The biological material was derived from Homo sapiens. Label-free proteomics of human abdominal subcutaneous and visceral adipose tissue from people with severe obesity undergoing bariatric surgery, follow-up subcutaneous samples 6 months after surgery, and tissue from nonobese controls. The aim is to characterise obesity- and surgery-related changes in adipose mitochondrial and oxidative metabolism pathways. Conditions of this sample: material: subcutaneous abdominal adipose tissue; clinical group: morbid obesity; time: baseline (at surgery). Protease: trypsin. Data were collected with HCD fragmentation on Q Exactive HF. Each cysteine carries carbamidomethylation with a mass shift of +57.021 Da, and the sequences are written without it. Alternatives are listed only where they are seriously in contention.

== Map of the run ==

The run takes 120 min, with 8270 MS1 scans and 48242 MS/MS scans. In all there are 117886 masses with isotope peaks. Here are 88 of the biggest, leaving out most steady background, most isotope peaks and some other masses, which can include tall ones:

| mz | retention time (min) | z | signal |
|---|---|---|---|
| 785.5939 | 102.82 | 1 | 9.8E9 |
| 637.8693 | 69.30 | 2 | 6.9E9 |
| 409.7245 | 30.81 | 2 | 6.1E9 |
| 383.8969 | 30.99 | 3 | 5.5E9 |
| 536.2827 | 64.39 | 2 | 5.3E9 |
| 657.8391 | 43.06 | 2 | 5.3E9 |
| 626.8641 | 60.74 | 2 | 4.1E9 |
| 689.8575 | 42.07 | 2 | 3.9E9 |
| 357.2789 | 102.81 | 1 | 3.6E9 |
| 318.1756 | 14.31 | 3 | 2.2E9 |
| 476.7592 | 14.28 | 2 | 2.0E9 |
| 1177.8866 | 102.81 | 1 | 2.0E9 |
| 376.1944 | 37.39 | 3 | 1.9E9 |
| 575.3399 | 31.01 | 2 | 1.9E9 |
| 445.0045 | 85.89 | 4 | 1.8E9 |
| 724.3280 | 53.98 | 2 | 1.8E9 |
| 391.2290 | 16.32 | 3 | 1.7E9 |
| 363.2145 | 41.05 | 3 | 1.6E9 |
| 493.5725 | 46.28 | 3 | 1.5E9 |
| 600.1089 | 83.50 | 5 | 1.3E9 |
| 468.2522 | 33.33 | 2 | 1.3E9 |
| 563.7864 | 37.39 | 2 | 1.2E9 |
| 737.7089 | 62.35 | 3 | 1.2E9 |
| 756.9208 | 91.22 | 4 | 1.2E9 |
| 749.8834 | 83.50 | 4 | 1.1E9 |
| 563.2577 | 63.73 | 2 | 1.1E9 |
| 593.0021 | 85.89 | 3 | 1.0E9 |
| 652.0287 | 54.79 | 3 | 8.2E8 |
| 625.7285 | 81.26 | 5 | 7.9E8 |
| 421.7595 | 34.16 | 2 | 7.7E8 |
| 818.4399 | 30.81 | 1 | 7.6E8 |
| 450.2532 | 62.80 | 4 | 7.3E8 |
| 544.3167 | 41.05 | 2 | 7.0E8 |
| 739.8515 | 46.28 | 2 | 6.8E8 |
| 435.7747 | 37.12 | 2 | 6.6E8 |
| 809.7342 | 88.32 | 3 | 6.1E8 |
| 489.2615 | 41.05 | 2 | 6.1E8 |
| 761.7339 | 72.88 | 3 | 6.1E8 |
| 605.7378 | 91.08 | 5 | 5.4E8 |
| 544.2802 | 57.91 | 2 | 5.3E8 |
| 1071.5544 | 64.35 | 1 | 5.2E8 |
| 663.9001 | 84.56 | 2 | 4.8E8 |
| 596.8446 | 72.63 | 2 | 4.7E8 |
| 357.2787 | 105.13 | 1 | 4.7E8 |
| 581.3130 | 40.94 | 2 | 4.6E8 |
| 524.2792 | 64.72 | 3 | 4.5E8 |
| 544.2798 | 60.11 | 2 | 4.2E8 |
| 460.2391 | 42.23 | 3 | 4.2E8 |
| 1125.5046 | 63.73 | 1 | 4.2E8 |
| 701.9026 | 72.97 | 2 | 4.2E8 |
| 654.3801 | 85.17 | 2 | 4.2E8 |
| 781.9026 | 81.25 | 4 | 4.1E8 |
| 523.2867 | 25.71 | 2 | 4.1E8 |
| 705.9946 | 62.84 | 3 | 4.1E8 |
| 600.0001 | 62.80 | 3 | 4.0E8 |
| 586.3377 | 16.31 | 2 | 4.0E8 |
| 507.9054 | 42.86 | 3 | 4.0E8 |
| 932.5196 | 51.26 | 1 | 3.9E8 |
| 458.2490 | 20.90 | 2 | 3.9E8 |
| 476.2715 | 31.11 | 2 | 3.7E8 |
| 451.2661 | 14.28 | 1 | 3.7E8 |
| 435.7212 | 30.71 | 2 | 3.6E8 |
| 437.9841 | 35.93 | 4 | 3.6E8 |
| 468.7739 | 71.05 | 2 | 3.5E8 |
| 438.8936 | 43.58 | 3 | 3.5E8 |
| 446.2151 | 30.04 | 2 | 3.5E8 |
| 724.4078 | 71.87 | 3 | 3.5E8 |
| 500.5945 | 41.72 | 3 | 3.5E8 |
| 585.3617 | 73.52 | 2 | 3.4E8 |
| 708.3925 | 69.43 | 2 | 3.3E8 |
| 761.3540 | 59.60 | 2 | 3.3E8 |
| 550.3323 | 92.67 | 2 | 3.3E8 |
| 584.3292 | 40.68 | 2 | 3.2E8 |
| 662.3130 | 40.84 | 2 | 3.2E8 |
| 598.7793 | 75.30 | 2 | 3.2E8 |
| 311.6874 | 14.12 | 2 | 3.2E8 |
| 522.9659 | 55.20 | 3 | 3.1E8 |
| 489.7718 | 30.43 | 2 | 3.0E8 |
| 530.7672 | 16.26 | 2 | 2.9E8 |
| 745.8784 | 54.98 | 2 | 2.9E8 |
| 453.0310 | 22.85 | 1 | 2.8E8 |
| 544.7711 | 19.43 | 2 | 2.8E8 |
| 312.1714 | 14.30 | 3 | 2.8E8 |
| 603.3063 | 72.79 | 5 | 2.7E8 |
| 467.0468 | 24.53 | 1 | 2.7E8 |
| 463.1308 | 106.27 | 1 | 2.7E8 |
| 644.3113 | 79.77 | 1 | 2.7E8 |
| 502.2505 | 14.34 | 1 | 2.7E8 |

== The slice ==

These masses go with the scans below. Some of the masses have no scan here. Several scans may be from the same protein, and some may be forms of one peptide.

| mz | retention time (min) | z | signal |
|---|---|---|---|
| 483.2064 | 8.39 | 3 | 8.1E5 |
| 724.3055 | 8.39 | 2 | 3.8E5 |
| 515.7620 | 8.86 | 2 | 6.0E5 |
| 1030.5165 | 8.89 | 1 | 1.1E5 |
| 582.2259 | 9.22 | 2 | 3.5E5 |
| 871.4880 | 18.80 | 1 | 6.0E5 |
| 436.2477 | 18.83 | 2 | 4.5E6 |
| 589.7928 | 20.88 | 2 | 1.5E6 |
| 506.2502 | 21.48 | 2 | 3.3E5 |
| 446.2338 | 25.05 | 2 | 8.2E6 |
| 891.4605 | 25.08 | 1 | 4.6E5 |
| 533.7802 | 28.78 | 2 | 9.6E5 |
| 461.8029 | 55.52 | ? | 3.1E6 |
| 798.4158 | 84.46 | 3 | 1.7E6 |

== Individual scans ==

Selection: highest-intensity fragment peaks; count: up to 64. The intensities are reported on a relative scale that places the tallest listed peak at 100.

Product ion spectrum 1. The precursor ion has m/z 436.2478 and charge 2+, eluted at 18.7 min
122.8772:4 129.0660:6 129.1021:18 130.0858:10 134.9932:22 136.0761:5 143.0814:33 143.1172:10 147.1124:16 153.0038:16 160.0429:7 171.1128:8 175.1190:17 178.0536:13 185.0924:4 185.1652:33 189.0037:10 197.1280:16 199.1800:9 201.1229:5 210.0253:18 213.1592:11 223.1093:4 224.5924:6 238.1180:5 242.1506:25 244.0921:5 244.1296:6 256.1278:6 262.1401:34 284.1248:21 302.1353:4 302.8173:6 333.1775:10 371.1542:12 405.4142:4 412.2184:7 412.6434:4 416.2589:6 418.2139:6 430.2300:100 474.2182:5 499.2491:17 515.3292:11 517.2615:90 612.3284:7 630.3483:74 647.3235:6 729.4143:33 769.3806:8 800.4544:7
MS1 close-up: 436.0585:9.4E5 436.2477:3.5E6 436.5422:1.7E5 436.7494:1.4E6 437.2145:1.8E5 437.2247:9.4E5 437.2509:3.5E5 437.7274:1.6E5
Proposed sequence: AGITVGPEK (0.95)
Protein: Isoform 4 of Protein CBFA2T2 (CBFA2T2, O43439-4)
Ion assignments: 430.2300 = y4, 630.3483 = y6, 242.1506 = b3, 284.1248 = internal GPE, 129.1021 = y1-18, 147.1124 = y1, 130.0858 = y1-17, 800.4544 = y8, 412.2184 = y4-18, 129.0660 = b2

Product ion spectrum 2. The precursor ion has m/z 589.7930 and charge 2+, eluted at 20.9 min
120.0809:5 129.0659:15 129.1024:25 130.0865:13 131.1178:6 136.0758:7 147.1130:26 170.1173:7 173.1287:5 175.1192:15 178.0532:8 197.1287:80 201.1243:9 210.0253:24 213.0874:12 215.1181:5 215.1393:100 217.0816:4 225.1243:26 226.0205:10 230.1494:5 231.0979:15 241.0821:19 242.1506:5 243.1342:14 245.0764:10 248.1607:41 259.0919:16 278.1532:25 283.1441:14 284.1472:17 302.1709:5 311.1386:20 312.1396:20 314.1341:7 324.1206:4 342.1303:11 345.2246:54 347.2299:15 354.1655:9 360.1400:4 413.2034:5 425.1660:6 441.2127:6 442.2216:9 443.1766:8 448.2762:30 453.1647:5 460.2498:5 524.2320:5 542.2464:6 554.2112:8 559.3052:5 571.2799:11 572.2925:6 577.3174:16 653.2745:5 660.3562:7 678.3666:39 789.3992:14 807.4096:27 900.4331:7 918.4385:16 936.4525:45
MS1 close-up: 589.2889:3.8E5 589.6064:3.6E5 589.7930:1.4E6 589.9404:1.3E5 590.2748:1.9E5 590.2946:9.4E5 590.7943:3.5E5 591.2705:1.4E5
Proposed sequence: EIEETETVTK (0.99)
Protein: Caldesmon (CALD1, Q05682)
Ion assignments: 215.1393 = a2, 936.4525 = y8, 248.1607 = y2, 678.3666 = y6, 448.2762 = y4, 807.4096 = y7, 147.1130 = y1, 225.1243 = b2-18, 129.1024 = y1-18, 241.0821 = internal EE-18, 259.0919 = internal EE, 577.3174 = y5, 918.4385 = y8-18, 231.0979 = internal ET, 347.2299 = y3, 789.3992 = y7-18, 243.1342 = b2, 130.0865 = y1-17, 213.0874 = internal ET-18, 342.1303 = internal EET-18, 201.1243 = internal TV, 354.1655 = b3-18, 660.3562 = y6-18, 230.1494 = y2-18, 302.1709 = internal TVT, 559.3052 = y5-18, 173.1287 = internal TV-28, 360.1400 = internal EET

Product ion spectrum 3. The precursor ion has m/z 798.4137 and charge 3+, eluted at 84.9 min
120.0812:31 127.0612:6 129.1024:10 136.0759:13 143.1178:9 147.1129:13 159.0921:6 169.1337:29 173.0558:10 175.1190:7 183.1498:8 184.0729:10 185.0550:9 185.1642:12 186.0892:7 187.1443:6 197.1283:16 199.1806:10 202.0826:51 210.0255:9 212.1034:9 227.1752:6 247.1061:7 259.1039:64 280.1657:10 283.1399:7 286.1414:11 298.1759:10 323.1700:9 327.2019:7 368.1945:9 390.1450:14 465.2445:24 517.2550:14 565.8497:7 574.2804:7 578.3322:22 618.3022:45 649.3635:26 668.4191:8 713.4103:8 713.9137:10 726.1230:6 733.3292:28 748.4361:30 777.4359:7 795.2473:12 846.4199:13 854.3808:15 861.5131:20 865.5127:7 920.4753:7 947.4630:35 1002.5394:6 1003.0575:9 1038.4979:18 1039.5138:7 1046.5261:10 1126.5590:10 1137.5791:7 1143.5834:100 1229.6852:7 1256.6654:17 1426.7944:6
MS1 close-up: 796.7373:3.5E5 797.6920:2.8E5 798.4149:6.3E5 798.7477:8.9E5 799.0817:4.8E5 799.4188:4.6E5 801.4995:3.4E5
Proposed sequence: NSGMPPGAAAIAVLPVTLDTPMNR (0.99)
Protein: Dihydropteridine reductase (QDPR, P09417)
Ion assignments: 1143.5834 = y10, 259.1039 = b3, 202.0826 = b2, 618.3022 = y5, 947.4630 = y8, 169.1337 = internal PV-28, 733.3292 = y6, 465.2445 = internal PPGAAA, 1038.4979 = b12, 1256.6654 = y11, 197.1283 = internal PV, 854.3808 = b10, 517.2550 = y4, 390.1450 = b4, 846.4199 = y7, 184.0729 = b2-18, 1046.5261 = y9, 280.1657 = internal PVT-18, 298.1759 = internal PVT, 1126.5590 = y10-17, 368.1945 = internal PGAAA, 323.1700 = internal PPGA, 185.0550 = b2-17, 327.2019 = internal AAAI, 175.1190 = y1, 1137.5791 = b13

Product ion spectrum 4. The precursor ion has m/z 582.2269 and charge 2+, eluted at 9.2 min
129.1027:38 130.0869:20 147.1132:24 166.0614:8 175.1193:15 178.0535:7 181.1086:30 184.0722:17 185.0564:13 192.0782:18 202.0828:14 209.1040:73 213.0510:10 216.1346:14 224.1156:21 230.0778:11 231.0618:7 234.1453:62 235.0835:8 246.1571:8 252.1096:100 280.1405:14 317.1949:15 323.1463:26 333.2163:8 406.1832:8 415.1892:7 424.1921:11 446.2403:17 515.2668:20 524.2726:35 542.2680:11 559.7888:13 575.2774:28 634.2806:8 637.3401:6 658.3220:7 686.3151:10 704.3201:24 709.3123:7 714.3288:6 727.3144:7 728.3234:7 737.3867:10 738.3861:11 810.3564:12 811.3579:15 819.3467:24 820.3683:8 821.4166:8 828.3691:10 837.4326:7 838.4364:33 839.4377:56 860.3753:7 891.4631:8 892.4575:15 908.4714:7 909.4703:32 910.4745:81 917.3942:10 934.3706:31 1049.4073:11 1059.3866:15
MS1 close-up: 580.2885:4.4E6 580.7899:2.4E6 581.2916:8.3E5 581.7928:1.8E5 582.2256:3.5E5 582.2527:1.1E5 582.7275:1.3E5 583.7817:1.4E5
Proposed sequence: NDDDEEEAAR (0.99)
Protein: Caldesmon (CALD1, Q05682)
Ion assignments: 934.3706 = y8, 575.2774 = y5, 704.3201 = y6, 819.3467 = y7, 446.2403 = y4, 175.1193 = y1, 317.1949 = y3, 202.0828 = a2, 230.0778 = b2, 1049.4073 = y9, 686.3151 = y6-18, 213.0510 = b2-17, 246.1571 = y2

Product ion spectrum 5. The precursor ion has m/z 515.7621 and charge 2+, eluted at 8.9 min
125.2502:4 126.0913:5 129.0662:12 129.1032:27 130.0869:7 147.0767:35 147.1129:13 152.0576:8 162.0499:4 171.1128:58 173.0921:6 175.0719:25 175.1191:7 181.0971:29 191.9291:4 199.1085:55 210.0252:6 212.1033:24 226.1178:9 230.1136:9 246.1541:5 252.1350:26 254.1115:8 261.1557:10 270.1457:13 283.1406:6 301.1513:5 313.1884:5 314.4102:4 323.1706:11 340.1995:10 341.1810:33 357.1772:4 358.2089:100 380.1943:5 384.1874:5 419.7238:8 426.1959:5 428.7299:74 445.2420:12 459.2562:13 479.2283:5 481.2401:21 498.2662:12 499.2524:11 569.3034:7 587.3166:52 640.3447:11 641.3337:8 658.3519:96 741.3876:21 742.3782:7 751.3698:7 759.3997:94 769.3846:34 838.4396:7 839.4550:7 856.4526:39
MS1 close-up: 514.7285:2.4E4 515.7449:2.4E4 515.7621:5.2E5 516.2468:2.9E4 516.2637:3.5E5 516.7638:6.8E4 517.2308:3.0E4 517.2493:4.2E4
Proposed sequence: SSPTAAGTPNK (0.99)
Protein: Caldesmon (CALD1, Q05682)
Ion assignments: 358.2089 = y3, 658.3519 = y7, 759.3997 = y8, 428.7299 = y9^2, 171.1128 = internal PT-28, 199.1085 = internal PT, 587.3166 = y6, 856.4526 = y9, 147.0767 = a2, 341.1810 = y3-17, 181.0971 = internal PT-18, 129.1032 = y1-18, 252.1350 = internal PTA-18, 175.0719 = b2, 212.1033 = internal PN, 741.3876 = y8-18, 147.1129 = y1, 270.1457 = internal PTA, 459.2562 = y4, 129.0662 = internal AG, 498.2662 = y5-18, 499.2524 = y5-17, 640.3447 = y7-18, 340.1995 = y3-18, 261.1557 = y2, 230.1136 = internal AGT, 419.7238 = y9-18^2, 254.1115 = b3-18, 569.3034 = y6-18, 838.4396 = y9-18, 742.3782 = y8-17, 130.0869 = y1-17, 173.0921 = internal TA, 301.1513 = internal TAAG, 426.1959 = b5-18, 357.1772 = internal SPTA

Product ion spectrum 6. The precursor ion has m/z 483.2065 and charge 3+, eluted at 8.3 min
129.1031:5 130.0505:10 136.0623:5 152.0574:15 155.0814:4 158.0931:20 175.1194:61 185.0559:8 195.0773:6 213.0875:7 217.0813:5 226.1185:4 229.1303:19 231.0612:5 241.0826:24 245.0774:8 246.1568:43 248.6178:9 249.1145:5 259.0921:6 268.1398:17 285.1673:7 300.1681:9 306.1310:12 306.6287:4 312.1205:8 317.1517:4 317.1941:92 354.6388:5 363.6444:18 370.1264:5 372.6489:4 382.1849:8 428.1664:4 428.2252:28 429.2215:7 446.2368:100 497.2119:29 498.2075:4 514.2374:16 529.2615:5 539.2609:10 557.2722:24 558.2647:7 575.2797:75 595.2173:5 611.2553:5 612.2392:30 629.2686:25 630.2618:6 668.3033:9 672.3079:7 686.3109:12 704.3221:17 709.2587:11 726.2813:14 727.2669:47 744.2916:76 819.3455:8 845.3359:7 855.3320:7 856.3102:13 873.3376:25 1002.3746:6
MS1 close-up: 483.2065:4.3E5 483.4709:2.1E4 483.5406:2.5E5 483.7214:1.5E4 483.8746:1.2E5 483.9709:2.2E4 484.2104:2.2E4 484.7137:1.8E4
Against scan 4, the neutral mass is about 284.16 Da heavier. Shared peaks include that scan's y1, y2, y3, y4, y5, y6 and y7. Shifted by that mass: scan 4's b2 to 514.2374 (b4 here).
Proposed sequence: QRNDDDEEEAAR (0.99)
Protein: Caldesmon (CALD1, Q05682)
Ion assignments: 446.2368 = y4, 317.1941 = y3, 744.2916 = b6, 575.2797 = y5, 175.1194 = y1, 727.2669 = b6-17, 246.1568 = y2, 612.2392 = b5-17, 497.2119 = b4-17, 428.2252 = y4-18, 629.2686 = b5, 873.3376 = b7, 241.0826 = internal EE-18, 557.2722 = y5-18, 158.0931 = y1-17, 229.1303 = y2-17, 363.6444 = b6-18^2, 704.3221 = y6, 268.1398 = b2-17, 514.2374 = b4, 726.2813 = b6-18, 856.3102 = b7-17, 306.1310 = b5-18^2, 686.3109 = y6-18, 248.6178 = b4-18^2, 300.1681 = y3-17, 245.0774 = internal DE, 819.3455 = y7, 382.1849 = b3-17, 855.3320 = b7-18, 285.1673 = b2, 845.3359 = a7, 1002.3746 = b8, 259.0921 = internal EE, 231.0612 = internal DD, 611.2553 = b5-18, 217.0813 = internal DE-28, 428.1664 = b7-18^2, 372.6489 = b6^2

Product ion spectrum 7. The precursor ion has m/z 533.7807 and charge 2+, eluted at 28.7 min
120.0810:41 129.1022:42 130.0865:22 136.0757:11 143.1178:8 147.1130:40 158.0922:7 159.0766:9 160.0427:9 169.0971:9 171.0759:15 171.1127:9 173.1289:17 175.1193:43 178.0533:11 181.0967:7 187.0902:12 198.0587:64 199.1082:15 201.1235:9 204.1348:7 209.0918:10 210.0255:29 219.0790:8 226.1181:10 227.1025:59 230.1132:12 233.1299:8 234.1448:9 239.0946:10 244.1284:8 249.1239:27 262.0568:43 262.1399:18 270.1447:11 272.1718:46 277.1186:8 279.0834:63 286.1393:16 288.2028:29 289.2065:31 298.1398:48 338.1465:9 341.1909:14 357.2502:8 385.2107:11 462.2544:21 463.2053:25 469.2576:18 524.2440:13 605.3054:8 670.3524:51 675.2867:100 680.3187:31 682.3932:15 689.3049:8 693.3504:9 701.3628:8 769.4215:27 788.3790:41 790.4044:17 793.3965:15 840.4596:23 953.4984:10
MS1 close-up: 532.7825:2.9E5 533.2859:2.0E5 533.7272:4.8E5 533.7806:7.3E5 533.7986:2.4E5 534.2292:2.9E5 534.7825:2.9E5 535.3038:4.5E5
Proposed sequence: SPSLERSYK (0.60)
Protein: Ribonuclease 3 (DROSHA, Q9NRR4), if the peptide is right
Ion assignments: 670.3524 = b6, 129.1022 = y1-18, 147.1130 = y1, 130.0865 = y1-17, 385.2107 = b4, 136.0757 = imm Y, 244.1284 = a3

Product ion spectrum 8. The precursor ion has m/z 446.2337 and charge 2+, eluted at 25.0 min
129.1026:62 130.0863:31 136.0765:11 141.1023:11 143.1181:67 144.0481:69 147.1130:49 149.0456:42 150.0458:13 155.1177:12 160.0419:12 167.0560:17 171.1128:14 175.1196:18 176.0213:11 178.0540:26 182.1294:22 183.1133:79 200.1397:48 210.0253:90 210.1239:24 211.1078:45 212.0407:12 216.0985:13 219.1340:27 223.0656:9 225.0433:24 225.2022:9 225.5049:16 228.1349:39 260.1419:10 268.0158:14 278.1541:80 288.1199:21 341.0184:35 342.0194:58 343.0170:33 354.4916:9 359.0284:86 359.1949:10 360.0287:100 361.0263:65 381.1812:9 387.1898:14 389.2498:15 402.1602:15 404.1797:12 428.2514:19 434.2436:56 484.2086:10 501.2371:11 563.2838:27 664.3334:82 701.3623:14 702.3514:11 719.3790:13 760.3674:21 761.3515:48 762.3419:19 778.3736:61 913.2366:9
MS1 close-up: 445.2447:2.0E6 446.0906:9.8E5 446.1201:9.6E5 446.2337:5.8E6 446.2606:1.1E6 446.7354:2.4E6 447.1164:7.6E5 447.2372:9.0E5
Proposed sequence: LNTEGVMK (0.99)
Protein: Coagulation factor XIII A chain (F13A1, P00488)
Ion assignments: 664.3334 = y6, 278.1541 = y2, 129.1026 = y1-18, 778.3736 = y7, 434.2436 = y4, 147.1130 = y1, 761.3515 = y7-17, 200.1397 = a2, 211.1078 = b2-17, 228.1349 = b2, 130.0863 = y1-17, 563.2838 = y5, 210.1239 = b2-18, 760.3674 = y7-18, 288.1199 = internal TEG, 402.1602 = internal NTEG, 387.1898 = internal TEGV, 260.1419 = y2-18, 381.1812 = y7-17^2

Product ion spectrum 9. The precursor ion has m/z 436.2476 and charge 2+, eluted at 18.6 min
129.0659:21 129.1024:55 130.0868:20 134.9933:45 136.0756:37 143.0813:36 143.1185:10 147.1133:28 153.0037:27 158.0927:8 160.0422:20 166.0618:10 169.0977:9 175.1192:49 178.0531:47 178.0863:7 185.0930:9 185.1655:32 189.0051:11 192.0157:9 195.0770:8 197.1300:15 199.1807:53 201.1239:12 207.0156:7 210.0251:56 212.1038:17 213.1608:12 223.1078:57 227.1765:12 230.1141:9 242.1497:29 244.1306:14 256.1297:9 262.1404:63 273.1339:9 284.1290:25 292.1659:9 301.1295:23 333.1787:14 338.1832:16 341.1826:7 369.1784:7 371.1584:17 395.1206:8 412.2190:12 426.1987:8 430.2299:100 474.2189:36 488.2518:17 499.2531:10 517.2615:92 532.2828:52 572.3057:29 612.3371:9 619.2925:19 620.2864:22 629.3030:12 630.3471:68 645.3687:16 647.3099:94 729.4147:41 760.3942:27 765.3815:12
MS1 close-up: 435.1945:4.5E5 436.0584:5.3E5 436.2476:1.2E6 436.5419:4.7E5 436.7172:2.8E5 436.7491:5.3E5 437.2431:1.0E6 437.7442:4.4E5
Same precursor as scan 1 and at about the same time. The peaks in common include scan 1's b2, b3, y1, y4 and y6.
Proposed sequence: AGITVGPEK (0.90)
Protein: Isoform 4 of Protein CBFA2T2 (CBFA2T2, O43439-4)
Ion assignments: 430.2299 = y4, 630.3471 = y6, 129.1024 = y1-18, 242.1497 = b3, 147.1133 = y1, 129.0659 = b2, 130.0868 = y1-17, 412.2190 = y4-18, 612.3371 = y6-18

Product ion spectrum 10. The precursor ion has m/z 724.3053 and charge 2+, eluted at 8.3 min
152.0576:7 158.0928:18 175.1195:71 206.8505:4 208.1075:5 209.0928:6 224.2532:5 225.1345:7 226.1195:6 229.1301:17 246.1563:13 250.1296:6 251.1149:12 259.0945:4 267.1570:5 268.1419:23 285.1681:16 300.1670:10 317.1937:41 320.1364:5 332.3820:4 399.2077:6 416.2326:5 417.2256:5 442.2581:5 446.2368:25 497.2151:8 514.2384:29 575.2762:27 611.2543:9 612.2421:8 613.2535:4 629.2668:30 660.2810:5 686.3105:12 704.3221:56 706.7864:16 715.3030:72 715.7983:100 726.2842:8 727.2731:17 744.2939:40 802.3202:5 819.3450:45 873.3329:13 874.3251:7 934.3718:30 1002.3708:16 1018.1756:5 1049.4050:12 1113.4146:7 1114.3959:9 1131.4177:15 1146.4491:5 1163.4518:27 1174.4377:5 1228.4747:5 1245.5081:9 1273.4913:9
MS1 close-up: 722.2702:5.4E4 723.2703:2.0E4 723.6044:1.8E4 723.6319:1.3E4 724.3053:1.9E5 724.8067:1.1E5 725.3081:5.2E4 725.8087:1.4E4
Same neutral mass as scan 6, at another charge and at about the same time. Shared peaks include that scan's b8, y1, y2, y3, y4, y5, y6 and y7.
Proposed sequence: QRNDDDEEEAAR (0.99)
Protein: Caldesmon (CALD1, Q05682)
Ion assignments: 715.7983 = precursor-17^2, 715.3030 = precursor-18^2, 175.1195 = y1, 704.3221 = y6, 819.3450 = y7, 317.1937 = y3, 744.2939 = b6, 934.3718 = y8, 629.2668 = b5, 514.2384 = b4, 575.2762 = y5, 1163.4518 = y10, 446.2368 = y4, 268.1419 = b2-17, 158.0928 = y1-17, 229.1301 = y2-17, 727.2731 = b6-17, 1002.3708 = b8, 285.1681 = b2, 1131.4177 = b9, 873.3329 = b7, 246.1563 = y2, 1049.4050 = y9, 686.3105 = y6-18, 300.1670 = y3-17, 1114.3959 = b9-17, 1273.4913 = b11, 611.2543 = b5-18, 1245.5081 = a11, 726.2842 = b6-18, 612.2421 = b5-17, 497.2151 = b4-17, 1113.4146 = b9-18, 399.2077 = b3, 660.2810 = y11^2, 267.1570 = b2-18, 802.3202 = y7-17, 259.0945 = internal EE

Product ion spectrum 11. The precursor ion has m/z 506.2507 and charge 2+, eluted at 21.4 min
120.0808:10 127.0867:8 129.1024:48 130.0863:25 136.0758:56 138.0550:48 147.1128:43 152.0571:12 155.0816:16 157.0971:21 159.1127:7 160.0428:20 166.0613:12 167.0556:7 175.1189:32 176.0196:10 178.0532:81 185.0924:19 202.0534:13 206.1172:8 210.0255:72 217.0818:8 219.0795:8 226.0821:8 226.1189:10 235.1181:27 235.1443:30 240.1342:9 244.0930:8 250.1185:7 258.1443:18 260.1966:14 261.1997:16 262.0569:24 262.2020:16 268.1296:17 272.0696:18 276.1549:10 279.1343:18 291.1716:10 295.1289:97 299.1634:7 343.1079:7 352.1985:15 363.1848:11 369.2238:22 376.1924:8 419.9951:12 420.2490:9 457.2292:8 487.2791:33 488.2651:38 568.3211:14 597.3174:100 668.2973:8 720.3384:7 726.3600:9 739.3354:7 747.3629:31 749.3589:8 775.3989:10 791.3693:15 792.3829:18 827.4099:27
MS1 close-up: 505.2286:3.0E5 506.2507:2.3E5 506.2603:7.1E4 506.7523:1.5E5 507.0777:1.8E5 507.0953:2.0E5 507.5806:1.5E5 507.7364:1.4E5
Proposed sequence: SPTEPMPPR (0.99)
Protein: Endosialin (CD248, Q9HCU0)
Ion assignments: 597.3174 = y5, 175.1189 = y1, 827.4099 = y7, 369.2238 = y3, 157.0971 = a2, 185.0924 = b2, 258.1443 = a3, 268.1296 = b3-18, 352.1985 = y3-17, 726.3600 = y6, 299.1634 = y5^2

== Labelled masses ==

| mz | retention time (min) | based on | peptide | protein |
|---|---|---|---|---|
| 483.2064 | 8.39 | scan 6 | QRNDDDEEEAAR | CALD1 |
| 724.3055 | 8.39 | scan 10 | QRNDDDEEEAAR | CALD1 |
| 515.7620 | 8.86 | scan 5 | SSPTAAGTPNK | CALD1 |
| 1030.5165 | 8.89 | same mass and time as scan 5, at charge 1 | SSPTAAGTPNK | CALD1 |
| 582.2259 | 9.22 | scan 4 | NDDDEEEAAR | CALD1 |
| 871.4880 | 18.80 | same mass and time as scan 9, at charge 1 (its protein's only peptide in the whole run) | AGITVGPEK | CBFA2T2 (rests on one peptide) |
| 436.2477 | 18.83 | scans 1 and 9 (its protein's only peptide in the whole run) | AGITVGPEK | CBFA2T2 (rests on one peptide) |
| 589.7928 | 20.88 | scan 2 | EIEETETVTK | CALD1 |
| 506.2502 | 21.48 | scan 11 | SPTEPMPPR | CD248 |
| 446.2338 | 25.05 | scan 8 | LNTEGVMK | F13A1 |
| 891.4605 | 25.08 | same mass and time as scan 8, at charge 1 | LNTEGVMK | F13A1 |
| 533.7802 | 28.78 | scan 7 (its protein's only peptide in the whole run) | SPSLERSYK (uncertain) | DROSHA, if the peptide is right (rests on one peptide) |
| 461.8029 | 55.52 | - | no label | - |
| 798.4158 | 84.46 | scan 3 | NSGMPPGAAAIAVLPVTLDTPMNR | QDPR |

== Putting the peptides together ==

- Scans 2, 4, 5, 6 and 10: 4 peptides of Caldesmon (CALD1, Q05682). These scans cover residues 28-39, 161-170 and 723-733 of its 793 residues.